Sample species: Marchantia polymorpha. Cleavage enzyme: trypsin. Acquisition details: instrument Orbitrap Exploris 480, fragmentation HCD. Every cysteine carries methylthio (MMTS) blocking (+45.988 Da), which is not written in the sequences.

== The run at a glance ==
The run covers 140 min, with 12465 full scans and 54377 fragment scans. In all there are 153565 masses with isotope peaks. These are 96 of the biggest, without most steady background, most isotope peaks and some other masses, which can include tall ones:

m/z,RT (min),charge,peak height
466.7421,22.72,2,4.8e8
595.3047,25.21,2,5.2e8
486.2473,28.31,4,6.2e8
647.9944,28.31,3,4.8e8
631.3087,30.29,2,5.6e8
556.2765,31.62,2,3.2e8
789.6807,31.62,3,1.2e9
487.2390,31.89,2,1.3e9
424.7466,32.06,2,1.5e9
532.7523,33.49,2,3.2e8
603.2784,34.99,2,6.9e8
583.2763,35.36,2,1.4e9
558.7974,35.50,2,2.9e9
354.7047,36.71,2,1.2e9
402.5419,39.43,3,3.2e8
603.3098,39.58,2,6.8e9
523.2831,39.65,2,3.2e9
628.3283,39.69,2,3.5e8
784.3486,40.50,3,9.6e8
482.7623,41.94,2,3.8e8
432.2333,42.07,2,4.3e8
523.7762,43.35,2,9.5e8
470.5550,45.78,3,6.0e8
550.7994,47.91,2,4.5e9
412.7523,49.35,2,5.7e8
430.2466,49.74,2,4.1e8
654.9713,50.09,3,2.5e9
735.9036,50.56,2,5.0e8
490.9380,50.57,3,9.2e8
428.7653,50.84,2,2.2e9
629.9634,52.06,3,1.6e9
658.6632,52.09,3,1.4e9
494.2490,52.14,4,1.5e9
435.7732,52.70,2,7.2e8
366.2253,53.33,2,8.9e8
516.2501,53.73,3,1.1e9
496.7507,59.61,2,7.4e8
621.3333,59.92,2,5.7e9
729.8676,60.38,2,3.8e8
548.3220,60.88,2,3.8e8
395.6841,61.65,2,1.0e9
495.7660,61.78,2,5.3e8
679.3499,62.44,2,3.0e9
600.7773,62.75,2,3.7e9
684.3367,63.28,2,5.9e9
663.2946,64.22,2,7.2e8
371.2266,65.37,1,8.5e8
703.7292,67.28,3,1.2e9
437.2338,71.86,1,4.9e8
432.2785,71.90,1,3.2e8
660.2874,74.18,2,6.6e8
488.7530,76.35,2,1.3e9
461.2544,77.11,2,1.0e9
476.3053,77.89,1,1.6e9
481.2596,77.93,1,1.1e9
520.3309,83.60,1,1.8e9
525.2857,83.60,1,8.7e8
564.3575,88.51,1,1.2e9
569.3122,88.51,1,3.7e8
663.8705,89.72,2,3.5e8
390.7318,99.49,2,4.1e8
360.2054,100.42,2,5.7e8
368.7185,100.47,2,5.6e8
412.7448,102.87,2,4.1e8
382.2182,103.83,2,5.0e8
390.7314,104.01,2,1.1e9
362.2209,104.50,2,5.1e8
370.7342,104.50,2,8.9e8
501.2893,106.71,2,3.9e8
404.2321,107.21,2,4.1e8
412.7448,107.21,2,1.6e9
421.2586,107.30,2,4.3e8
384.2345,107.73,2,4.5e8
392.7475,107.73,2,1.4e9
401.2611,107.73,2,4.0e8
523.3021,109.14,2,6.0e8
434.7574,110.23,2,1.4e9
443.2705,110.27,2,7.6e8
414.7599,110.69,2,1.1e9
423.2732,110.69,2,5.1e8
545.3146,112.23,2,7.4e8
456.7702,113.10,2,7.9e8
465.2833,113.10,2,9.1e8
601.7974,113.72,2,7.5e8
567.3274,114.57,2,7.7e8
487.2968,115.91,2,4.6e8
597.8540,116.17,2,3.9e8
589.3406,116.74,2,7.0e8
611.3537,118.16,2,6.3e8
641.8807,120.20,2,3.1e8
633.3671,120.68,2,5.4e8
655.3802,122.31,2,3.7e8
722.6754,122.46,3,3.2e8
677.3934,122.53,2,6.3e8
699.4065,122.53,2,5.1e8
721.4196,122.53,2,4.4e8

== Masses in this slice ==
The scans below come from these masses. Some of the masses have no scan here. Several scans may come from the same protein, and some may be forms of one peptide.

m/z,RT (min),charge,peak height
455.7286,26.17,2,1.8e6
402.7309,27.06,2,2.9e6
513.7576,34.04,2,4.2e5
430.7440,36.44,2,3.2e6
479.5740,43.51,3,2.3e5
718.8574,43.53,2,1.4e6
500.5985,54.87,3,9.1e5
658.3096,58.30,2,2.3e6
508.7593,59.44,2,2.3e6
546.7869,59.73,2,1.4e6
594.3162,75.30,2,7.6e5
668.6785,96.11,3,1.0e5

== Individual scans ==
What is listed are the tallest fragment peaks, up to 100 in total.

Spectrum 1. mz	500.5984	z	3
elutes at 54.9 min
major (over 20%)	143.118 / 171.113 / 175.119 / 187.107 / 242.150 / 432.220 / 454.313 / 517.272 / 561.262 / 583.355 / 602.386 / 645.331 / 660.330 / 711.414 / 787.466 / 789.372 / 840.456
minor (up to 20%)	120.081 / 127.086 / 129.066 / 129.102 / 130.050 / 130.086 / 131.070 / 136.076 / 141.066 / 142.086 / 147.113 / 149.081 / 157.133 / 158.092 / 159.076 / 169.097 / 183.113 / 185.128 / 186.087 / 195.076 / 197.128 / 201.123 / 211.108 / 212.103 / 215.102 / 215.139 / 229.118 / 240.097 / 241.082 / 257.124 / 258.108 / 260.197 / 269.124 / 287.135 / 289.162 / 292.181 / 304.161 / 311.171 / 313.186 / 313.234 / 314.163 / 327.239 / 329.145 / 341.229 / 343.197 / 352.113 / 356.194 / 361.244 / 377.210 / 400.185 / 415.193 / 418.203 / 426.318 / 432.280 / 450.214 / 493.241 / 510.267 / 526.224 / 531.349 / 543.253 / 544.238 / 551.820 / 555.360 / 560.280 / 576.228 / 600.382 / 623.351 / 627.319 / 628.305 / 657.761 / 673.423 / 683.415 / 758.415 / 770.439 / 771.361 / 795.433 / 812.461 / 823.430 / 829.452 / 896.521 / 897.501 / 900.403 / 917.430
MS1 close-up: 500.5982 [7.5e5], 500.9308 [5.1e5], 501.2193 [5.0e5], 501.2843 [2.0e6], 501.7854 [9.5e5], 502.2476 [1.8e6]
Ions assigned: y1 +R 175.119 | y2 +E 304.161 | y3 +Q 432.220 | y4 +E 561.262 | y5 +V 660.330 | y6 +E 789.372 | y7 +Q 917.430 | b3 +RLA 341.229 | b4 +L 454.313 | b5 +E 583.355 | b5(2+) 292.181 | b6 +Q 711.414 | b7 +E 840.456 | y1-17 158.092 | y2-17 287.135 | y3-17 415.193 | y4-18 543.253 | y4-17 544.238 | y6-18 771.361 | y7-17 900.403 | y7-18(2+) 450.214 | b2-17(2+) 127.086 | b7-17 823.430 | a3 313.234 | a4 426.318 | a5 555.360 | a6 683.415 | a7 812.461
Suggested sequence: RLALEQEVEQER (prob. 99%)
From: TATA element modulatory factor 1 TATA binding domain-containing protein (MARPO_0013s0180, A0A2R6XIP2)
Probably mixed in: GLAIQVEGGR (2+, m/z 500.28): b2 171.113 | b3 242.150 | y3 289.162 | y4 418.203 | y5 517.272 | y6 645.331 | y7 758.415 | y8 829.452

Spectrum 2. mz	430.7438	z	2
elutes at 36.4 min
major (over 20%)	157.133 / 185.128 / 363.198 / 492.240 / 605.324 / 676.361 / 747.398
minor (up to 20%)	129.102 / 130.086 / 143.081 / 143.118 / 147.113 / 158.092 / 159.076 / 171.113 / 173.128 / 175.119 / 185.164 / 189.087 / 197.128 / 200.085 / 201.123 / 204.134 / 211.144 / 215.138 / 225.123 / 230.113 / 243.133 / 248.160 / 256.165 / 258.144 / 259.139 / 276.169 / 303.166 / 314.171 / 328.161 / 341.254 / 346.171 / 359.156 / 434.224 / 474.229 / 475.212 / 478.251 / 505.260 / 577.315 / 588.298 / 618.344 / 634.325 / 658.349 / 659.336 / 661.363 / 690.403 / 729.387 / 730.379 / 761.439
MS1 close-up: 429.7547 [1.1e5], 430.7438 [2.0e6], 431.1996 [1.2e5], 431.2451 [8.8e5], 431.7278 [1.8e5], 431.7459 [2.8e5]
Ions assigned: y1 +R 175.119 | y2 +T 276.169 | y3 +S 363.198 | y4 +E 492.240 | y5 +L 605.324 | y5(2+) 303.166 | y6 +A 676.361 | y7 +A 747.398 | b2 +LA 185.128 | b3 +A 256.165 | y1-17 158.092 | y2-17 259.139 | y3-17 346.171 | y4-18 474.229 | y4-17 475.212 | y5-17 588.298 | y6-18 658.349 | y6-17 659.336 | y7-18 729.387 | y7-17 730.379 | a2 157.133 | int AA 143.081 | int ST 189.087 | int LE-28 215.138 | int LE-18 225.123 | int LE 243.133 | int ALE 314.171
Suggested sequence: LAALESTR (prob. 99%)
From: TATA element modulatory factor 1 TATA binding domain-containing protein (MARPO_0013s0180, A0A2R6XIP2)

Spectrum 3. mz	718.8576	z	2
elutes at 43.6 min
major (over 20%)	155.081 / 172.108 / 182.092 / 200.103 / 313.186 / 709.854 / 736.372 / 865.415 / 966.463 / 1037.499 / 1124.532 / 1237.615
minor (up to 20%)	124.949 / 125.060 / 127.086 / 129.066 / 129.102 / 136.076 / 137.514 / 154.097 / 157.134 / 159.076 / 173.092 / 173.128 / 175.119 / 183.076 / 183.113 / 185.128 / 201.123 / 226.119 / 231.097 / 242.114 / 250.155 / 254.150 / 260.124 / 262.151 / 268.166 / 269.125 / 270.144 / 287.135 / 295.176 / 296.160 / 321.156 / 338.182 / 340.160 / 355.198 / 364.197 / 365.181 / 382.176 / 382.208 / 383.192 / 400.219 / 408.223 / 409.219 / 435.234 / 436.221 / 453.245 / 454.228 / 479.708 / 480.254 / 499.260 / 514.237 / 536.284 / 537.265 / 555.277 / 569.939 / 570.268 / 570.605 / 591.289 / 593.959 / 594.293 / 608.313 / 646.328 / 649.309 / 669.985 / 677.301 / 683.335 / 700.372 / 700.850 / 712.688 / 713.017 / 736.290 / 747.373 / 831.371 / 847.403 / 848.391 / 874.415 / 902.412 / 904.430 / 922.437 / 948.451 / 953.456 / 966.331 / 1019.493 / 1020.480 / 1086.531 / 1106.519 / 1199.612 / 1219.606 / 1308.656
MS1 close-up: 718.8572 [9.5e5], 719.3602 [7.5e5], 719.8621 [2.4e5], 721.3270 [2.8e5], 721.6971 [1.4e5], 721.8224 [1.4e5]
Ions assigned: y1 +R 175.119 | y2 +Y 338.182 | y3 +A 409.219 | y4 +A 480.254 | y5 +Q 608.313 | y6 +Q 736.372 | y7 +E 865.415 | y8 +T 966.463 | y9 +A 1037.499 | y10 +S 1124.532 | y11 +L 1237.615 | y12 +A 1308.656 | b2 +QA 200.103 | b3 +L 313.186 | b4 +S 400.219 | y2-17 321.156 | y5-17 591.289 | y7-18 847.403 | y7-17 848.391 | y8-18 948.451 | y9-18 1019.493 | y9-17 1020.480 | y10-18 1106.519 | y11-18 1219.606 | b2-18 182.092 | b2-17 183.076 | b3-18 295.176 | b3-17 296.160 | b4-18 382.208 | b4-17 383.192 | b5-18 453.245 | b5-17 454.228 | b6-17 555.277 | b7-18 683.335 | a2 172.108 | precursor-18(2+) 709.854 | int AT-18 155.081 | int AL-28 157.134 | int SA 159.076 | int AT 173.092 | int LS-28 173.128 | int LS-18 183.113 | int AL 185.128 | int LS 201.123 | int TE 231.097 | int SAT-18 242.114 | int SAT 260.124 | imm Y 136.076
Suggested sequence: QALSATEQQAAYR (prob. 99%)
From: TATA element modulatory factor 1 TATA binding domain-containing protein (MARPO_0013s0180, A0A2R6XIP2)

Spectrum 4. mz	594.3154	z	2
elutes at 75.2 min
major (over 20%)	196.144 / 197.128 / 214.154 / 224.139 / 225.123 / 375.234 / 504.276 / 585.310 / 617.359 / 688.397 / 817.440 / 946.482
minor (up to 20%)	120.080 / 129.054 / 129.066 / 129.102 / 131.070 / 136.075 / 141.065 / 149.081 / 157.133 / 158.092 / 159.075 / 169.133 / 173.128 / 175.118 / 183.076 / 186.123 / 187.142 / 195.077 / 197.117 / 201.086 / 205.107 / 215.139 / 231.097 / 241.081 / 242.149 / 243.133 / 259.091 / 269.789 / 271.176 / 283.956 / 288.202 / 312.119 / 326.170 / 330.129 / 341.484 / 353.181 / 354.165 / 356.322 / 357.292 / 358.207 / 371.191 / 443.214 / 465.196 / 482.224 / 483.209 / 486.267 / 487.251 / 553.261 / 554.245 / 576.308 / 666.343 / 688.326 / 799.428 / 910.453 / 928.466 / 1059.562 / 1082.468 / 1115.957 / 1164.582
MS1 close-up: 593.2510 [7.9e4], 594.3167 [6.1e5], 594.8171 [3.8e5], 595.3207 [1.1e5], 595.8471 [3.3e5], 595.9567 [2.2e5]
Ions assigned: y1 +R 175.118 | y2 +L 288.202 | y3 +S 375.234 | y4 +E 504.276 | y5 +I 617.359 | y6 +A 688.397 | y7 +E 817.440 | y8 +E 946.482 | y9 +L 1059.562 | b2 +QL 242.149 | b3 +E 371.191 | y1-17 158.092 | y2-17 271.176 | y3-17 358.207 | y4-18 486.267 | y4-17 487.251 | y7-18 799.428 | y8-18 928.466 | b2-18 224.139 | b2-17 225.123 | b3-18 353.181 | b3-17 354.165 | b4-18 482.224 | b4-17 483.209 | b5-18 553.261 | b5-17 554.245 | b6-18 666.343 | a2 214.154 | precursor-18(2+) 585.310 | int EA-18 183.076 | int EA 201.086 | int LE-28 215.139 | int EE-28 231.097 | int EE-18 241.081 | int LE 243.133 | int EE 259.091 | int EEA-18 312.119 | int EEA 330.129 | int LEEA 443.214
Suggested sequence: QLEEAIESLR (prob. 99%)
From: TATA element modulatory factor 1 TATA binding domain-containing protein (MARPO_0013s0180, A0A2R6XIP2)

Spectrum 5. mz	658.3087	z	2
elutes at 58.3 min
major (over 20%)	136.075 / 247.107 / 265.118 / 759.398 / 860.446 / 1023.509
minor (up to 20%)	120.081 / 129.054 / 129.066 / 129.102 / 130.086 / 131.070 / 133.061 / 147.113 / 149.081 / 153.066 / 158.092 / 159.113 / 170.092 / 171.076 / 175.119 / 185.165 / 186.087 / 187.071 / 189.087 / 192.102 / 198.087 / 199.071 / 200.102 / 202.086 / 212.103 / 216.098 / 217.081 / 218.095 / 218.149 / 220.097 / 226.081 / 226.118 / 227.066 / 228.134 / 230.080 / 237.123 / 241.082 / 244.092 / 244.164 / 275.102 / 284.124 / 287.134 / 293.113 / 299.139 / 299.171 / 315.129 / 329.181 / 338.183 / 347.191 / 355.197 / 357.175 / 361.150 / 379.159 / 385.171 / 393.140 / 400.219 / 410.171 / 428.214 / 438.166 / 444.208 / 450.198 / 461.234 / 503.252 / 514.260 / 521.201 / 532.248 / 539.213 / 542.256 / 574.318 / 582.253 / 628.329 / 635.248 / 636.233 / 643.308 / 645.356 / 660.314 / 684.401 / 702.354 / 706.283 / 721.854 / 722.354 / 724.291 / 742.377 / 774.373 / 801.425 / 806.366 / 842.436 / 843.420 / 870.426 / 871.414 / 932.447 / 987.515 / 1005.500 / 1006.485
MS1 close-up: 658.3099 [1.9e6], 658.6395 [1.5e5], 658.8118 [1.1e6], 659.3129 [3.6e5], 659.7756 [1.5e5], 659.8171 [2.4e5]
Ions assigned: y1 +K 147.113 | y2 +A 218.149 | y3 +E 347.191 | y4 +N 461.234 | y5 +L 574.318 | y6 +A 645.356 | y7 +N 759.398 | y8 +T 860.446 | y9 +Y 1023.509 | b2 +EY 293.113 | y1-18 129.102 | y1-17 130.086 | y3-18 329.181 | y4-17 444.208 | y6-17 628.329 | y7-17 742.377 | y8-18 842.436 | y8-17 843.420 | y9-18 1005.500 | y9-17 1006.485 | y9-18(2+) 503.252 | b2-18 275.102 | b3-18 438.166 | b4-18 539.213 | b6-18 724.291 | a2 265.118 | int NA-28 158.092 | int NA 186.087 | int TN-18 198.087 | int TN 216.098 | int NE-18 226.081 | int LN 228.134 | int NE 244.092 | int TNA 287.134 | int NAL 299.171 | int NEA 315.129 | int LNE 357.175 | int YTN-18 361.150 | int YTN 379.159 | int TNAL 400.219 | int ALNE 428.214 | int YTNA 450.198 | imm Y 136.075
Suggested sequence: EYYTNALNEAK (prob. 99%)
From: TATA element modulatory factor 1 TATA binding domain-containing protein (MARPO_0013s0180, A0A2R6XIP2)

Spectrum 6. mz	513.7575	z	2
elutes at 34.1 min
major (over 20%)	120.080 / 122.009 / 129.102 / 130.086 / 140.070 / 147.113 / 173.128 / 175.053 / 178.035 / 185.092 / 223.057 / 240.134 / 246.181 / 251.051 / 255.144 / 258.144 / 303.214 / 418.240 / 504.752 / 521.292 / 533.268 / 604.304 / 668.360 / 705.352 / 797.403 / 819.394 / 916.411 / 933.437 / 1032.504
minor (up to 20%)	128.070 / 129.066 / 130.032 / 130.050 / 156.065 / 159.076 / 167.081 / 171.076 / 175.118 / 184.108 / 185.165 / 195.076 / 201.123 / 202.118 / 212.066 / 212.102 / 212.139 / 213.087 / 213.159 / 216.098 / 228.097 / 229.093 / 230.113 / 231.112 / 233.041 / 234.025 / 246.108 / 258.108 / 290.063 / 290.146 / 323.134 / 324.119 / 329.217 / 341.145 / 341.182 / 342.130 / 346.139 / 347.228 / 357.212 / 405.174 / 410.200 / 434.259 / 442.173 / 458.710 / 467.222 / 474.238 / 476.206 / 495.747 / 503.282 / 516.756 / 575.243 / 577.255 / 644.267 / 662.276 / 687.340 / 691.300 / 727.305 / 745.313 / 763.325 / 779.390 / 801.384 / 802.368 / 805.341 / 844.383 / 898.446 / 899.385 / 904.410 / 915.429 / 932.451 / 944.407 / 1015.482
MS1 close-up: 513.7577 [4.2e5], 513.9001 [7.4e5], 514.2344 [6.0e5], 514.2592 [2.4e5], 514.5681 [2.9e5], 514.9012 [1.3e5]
Ions assigned: y1 +K 147.113 | y2 +V 246.181 | y3 +T 347.228 | y4 +S 434.259 | y5 +S 521.292 | y6 +F 668.360 | y7 +E 797.403 | y8 +T 898.446 | b2 +QT 230.113 | y1-18 129.102 | y1-17 130.086 | y3-18 329.217 | y5-18 503.282 | y7-18 779.390 | b2-18 212.102 | b2-17 213.087 | b3-18 341.145 | b3-17 342.130 | b5-18 575.243 | b6-18 662.276 | b7-18 763.325 | a2 202.118 | precursor-18(2+) 504.752 | imm F 120.080
Suggested sequence: QTEFSSTVK (prob. 99%)
From: TATA element modulatory factor 1 TATA binding domain-containing protein (MARPO_0013s0180, A0A2R6XIP2)

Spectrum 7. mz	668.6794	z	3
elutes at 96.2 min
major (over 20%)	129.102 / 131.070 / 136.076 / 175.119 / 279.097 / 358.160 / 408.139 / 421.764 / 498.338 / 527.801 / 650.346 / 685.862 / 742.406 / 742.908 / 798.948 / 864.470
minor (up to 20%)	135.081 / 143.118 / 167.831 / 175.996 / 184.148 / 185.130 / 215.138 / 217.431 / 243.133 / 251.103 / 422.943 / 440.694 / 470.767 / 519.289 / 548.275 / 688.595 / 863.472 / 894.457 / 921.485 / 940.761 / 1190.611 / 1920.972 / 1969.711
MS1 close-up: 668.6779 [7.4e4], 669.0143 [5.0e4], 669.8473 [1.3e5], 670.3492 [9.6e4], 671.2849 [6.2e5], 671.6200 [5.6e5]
Ions assigned: y1 +R 175.119 | y4 +PLL 498.338 | y7(2+) +STR 421.764 | y9(2+) +PD 527.801 | y11(2+) +NM 650.346 | y12(2+) +A 685.862 | y13(2+) +L 742.406 | y14(2+) +L 798.948 | y15(2+) +E 863.472 | b2 +YD 279.097 | b3 +E 408.139 | y8-17(2+) 470.767 | y9-17(2+) 519.289 | a2 251.103 | int LA 185.130 | int EL-28 215.138 | int EL 243.133 | int DEL 358.160 | imm Y 136.076 | y13(2+) M+1 742.908
Suggested sequence: YDELLANMPDSTRPLLR (prob. 99%)
From: TATA element modulatory factor 1 TATA binding domain-containing protein (MARPO_0013s0180, A0A2R6XIP2)

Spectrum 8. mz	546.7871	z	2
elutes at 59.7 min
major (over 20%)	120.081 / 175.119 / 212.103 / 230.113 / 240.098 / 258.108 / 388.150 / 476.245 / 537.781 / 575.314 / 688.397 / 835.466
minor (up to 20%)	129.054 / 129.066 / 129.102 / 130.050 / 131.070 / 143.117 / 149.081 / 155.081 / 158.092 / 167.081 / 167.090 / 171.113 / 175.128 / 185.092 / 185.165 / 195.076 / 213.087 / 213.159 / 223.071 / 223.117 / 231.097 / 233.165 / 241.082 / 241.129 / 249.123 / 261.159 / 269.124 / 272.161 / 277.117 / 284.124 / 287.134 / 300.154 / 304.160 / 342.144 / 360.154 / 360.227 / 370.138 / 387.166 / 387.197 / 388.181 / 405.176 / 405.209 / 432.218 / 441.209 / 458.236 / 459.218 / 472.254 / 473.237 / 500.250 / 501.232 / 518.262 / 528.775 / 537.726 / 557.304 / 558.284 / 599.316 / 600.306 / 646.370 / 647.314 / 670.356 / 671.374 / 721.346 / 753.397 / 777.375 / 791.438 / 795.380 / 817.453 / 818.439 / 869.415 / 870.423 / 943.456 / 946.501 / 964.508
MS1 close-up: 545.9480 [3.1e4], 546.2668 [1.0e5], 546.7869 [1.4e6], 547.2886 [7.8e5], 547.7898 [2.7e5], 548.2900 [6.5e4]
Ions assigned: y1 +R 175.119 | y2 +E 304.160 | y3 +T 405.209 | y4 +A 476.245 | y5 +V 575.314 | y6 +L 688.397 | y7 +F 835.466 | y8 +E 964.508 | b2 +QE 258.108 | b3 +F 405.176 | b4 +L 518.262 | y1-17 158.092 | y2-17 287.134 | y3-18 387.197 | y3-17 388.181 | y4-18 458.236 | y4-17 459.218 | y5-18 557.304 | y5-17 558.284 | y6-17 671.374 | y7-18 817.453 | y7-17 818.439 | y8-18 946.501 | b2-18 240.098 | b2-17 241.082 | b3-18 387.166 | b3-17 388.150 | b4-18 500.250 | b4-17 501.232 | b5-18 599.316 | b5-17 600.306 | b6-18 670.356 | a2 230.113 | precursor-18(2+) 537.781 | int VA-28 143.117 | int VA 171.113 | int LV-28 185.165 | int TE-18 213.087 | int LV 213.159 | int TE 231.097 | int FL-28 233.165 | int EF-28 249.123 | int FL 261.159 | int VAT 272.161 | int EF 277.117 | int FLV 360.227 | imm F 120.081
Suggested sequence: QEFLVATER (prob. 99%)
From: TATA element modulatory factor 1 TATA binding domain-containing protein (MARPO_0013s0180, A0A2R6XIP2)

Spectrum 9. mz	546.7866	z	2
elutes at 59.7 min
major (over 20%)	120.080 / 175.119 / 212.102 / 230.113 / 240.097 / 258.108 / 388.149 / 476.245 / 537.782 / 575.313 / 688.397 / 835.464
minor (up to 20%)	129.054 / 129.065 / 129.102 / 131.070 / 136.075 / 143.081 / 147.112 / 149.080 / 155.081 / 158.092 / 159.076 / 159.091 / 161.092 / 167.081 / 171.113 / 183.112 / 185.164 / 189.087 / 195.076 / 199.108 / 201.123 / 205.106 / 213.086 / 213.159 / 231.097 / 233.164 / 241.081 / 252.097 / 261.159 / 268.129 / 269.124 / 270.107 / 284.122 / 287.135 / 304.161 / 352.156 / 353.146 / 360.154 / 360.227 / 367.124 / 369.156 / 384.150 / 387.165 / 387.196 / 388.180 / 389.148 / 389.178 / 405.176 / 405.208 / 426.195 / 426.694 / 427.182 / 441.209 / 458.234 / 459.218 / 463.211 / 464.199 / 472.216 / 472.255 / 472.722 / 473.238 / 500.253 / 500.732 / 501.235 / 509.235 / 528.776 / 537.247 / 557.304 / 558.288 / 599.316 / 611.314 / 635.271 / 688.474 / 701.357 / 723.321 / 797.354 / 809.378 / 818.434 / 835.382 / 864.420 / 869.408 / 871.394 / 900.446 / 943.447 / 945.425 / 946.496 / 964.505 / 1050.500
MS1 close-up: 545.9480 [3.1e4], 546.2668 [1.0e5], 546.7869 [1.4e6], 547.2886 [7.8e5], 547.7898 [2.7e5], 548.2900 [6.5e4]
The same precursor as scan 8 and at about the same time. Recurring here: that scan's y1, y2, y3, y4, y5, y6, y7 and y8.
Ions assigned: y1 +R 175.119 | y2 +E 304.161 | y3 +T 405.208 | y4 +A 476.245 | y5 +V 575.313 | y6 +L 688.397 | y7 +F 835.464 | y8 +E 964.505 | b2 +QE 258.108 | b3 +F 405.176 | y1-17 158.092 | y2-17 287.135 | y3-18 387.196 | y3-17 388.180 | y4-18 458.234 | y4-17 459.218 | y5-18 557.304 | y5-17 558.288 | y7-17 818.434 | y8-18 946.496 | b2-18 240.097 | b2-17 241.081 | b3-18 387.165 | b3-17 388.149 | b4-18 500.253 | b4-17 501.235 | b5-18 599.316 | b8-18 900.446 | a2 230.113 | precursor-18(2+) 537.782 | int VA 171.113 | int LV-28 185.164 | int TE-18 213.086 | int LV 213.159 | int TE 231.097 | int FL-28 233.164 | int FL 261.159 | int FLV 360.227 | imm F 120.080
Suggested sequence: QEFLVATER (prob. 99%)
From: TATA element modulatory factor 1 TATA binding domain-containing protein (MARPO_0013s0180, A0A2R6XIP2)

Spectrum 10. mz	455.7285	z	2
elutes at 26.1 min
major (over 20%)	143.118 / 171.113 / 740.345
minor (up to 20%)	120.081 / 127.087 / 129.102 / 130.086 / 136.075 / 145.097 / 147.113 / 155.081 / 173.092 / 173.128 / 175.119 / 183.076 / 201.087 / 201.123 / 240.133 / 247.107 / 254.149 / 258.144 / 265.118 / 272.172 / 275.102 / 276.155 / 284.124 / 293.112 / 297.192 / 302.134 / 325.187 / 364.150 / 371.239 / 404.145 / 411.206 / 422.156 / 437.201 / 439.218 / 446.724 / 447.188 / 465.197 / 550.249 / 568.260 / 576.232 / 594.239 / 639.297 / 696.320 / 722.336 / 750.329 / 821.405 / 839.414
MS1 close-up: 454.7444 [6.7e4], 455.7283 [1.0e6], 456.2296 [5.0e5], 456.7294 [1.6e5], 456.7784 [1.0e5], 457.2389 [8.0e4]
Ions assigned: y1 +K 147.113 | y2 +E 276.155 | y3 +Y 439.218 | y4 +E 568.260 | y5 +A 639.297 | y6 +T 740.345 | y7 +V 839.414 | b2 +AV 171.113 | y1-18 129.102 | y1-17 130.086 | y2-18 258.144 | y4-18 550.249 | y6-18 722.336 | y7-18 821.405 | y7-18(2+) 411.206 | b3-18 254.149 | b4-18 325.187 | a2 143.118 | precursor-18(2+) 446.724 | int TA-28 145.097 | int TA-18 155.081 | int TA 173.092 | int VT-28 173.128 | int AE-18 183.076 | int AE 201.087 | int VT 201.123 | int EY-28 265.118 | int EY-18 275.102 | int TAE-18 284.124 | int EY 293.112 | int TAE 302.134 | int AEY 364.150 | int EYE-18 404.145 | int EYE 422.156 | int TAEY 465.197 | imm Y 136.075
Suggested sequence: AVTAEYEK (prob. 99%)
From: TATA element modulatory factor 1 TATA binding domain-containing protein (MARPO_0013s0180, A0A2R6XIP2)

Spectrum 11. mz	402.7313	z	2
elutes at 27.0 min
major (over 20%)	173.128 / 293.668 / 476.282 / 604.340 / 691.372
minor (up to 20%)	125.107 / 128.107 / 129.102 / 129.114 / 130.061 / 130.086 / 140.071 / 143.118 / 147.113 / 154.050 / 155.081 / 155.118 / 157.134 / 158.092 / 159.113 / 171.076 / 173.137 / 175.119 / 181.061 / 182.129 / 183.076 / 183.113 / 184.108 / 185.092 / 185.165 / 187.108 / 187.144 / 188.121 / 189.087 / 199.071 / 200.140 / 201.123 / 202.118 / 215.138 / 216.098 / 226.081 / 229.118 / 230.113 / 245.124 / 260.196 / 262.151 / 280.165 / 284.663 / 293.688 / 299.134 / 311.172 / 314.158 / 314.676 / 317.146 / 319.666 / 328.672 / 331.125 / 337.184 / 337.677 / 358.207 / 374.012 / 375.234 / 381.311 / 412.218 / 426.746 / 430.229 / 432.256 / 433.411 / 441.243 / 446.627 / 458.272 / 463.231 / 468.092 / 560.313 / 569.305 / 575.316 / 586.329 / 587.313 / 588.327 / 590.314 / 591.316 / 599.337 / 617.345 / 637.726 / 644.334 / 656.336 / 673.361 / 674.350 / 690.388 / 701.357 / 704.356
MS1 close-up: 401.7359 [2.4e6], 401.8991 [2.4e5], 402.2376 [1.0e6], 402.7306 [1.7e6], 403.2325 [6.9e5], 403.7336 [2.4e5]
Ions assigned: y1 +R 175.119 | y2 +S 262.151 | y3 +L 375.234 | y4 +T 476.282 | y5 +Q 604.340 | y6 +S 691.372 | b2 +LS 201.123 | b4 +QT 430.229 | y1-17 158.092 | y2-17 245.124 | y3-17 358.207 | y4-18 458.272 | y5-18 586.329 | y5-17 587.313 | y5-18(2+) 293.668 | y6-18 673.361 | y6-17 674.350 | y6-18(2+) 337.184 | y6-17(2+) 337.677 | b2-18 183.113 | b3-18 311.172 | b4-18 412.218 | a2 173.128 | int TL-28 187.144 | int QT-28 202.118 | int TL 215.138 | int SQ 216.098 | int QT 230.113 | int SQT-18 299.134 | int SQT 317.146 | imm R 129.114
Suggested sequence: LSQTLSR (prob. 99%)
From: TATA element modulatory factor 1 TATA binding domain-containing protein (MARPO_0013s0180, A0A2R6XIP2)

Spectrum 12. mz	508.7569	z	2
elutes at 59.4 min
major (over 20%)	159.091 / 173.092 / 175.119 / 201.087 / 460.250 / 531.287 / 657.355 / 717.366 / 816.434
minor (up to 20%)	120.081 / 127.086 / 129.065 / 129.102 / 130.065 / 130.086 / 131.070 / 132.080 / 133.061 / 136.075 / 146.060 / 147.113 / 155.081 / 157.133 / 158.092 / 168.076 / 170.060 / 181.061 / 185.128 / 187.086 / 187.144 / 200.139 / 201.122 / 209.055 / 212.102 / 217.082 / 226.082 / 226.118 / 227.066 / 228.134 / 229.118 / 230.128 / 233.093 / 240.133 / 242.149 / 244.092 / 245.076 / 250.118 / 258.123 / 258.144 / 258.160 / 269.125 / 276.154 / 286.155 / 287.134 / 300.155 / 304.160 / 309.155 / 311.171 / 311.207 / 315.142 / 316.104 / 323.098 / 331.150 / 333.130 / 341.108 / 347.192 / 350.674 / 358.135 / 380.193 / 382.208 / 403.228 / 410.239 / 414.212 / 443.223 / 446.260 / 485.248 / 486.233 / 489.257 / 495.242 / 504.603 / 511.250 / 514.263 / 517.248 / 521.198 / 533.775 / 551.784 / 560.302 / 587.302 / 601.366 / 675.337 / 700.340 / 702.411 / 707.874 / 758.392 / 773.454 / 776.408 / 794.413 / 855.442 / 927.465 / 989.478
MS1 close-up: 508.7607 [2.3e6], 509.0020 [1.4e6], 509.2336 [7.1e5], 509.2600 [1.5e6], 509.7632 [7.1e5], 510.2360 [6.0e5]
Ions assigned: y1 +R 175.119 | y2 +E 304.160 | y3 +V 403.228 | y4 +G 460.250 | y5 +A 531.287 | y6 +W 717.366 | y7 +V 816.434 | b2 +AE 201.087 | b3 +V 300.155 | b4 +W 486.233 | y1-17 158.092 | y2-17 287.134 | y4-17 443.223 | y5-17 514.263 | y6-17 700.340 | y6-17(2+) 350.674 | y8-18 927.465 | a2 173.092 | int AG 129.065 | int EV-28 201.122 | int AGV 228.134 | int EV 229.118 | int WA-28 230.128 | int WA 258.123 | int VW-28 258.160 | int VW 286.155 | int WAG 315.142 | int VWAG 414.212 | imm W 159.091
Suggested sequence: AEVWAGVER (prob. 90%)
From: TATA element modulatory factor 1 TATA binding domain-containing protein (MARPO_0013s0180, A0A2R6XIP2)

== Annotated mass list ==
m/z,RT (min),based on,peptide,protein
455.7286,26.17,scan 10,AVTAEYEK,TATA element modulatory factor 1 TATA binding domain-containing protein (A0A2R6XIP2)
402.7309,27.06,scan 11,LSQTLSR,TATA element modulatory factor 1 TATA binding domain-containing protein (A0A2R6XIP2)
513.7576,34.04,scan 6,QTEFSSTVK,TATA element modulatory factor 1 TATA binding domain-containing protein (A0A2R6XIP2)
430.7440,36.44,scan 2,LAALESTR,TATA element modulatory factor 1 TATA binding domain-containing protein (A0A2R6XIP2)
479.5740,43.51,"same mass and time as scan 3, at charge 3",QALSATEQQAAYR,TATA element modulatory factor 1 TATA binding domain-containing protein (A0A2R6XIP2)
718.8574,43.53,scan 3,QALSATEQQAAYR,TATA element modulatory factor 1 TATA binding domain-containing protein (A0A2R6XIP2)
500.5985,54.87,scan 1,RLALEQEVEQER,TATA element modulatory factor 1 TATA binding domain-containing protein (A0A2R6XIP2)
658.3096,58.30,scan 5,EYYTNALNEAK,TATA element modulatory factor 1 TATA binding domain-containing protein (A0A2R6XIP2)
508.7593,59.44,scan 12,AEVWAGVER,TATA element modulatory factor 1 TATA binding domain-containing protein (A0A2R6XIP2)
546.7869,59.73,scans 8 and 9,QEFLVATER,TATA element modulatory factor 1 TATA binding domain-containing protein (A0A2R6XIP2)
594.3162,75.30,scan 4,QLEEAIESLR,TATA element modulatory factor 1 TATA binding domain-containing protein (A0A2R6XIP2)
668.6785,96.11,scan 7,YDELLANMPDSTRPLLR,TATA element modulatory factor 1 TATA binding domain-containing protein (A0A2R6XIP2)

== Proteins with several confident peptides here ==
- Scans 1, 2, 3, 4, 5, 6, 7, 8, 9, 10, 11 and 12: 11 peptides of TATA element modulatory factor 1 TATA binding domain-containing protein (MARPO_0013s0180, A0A2R6XIP2). These scans cover residues 496-506, 547-559, 581-597, 610-618, 645-651, 685-693, 703-712, 726-745, 773-781 and 860-867 of its 954 residues.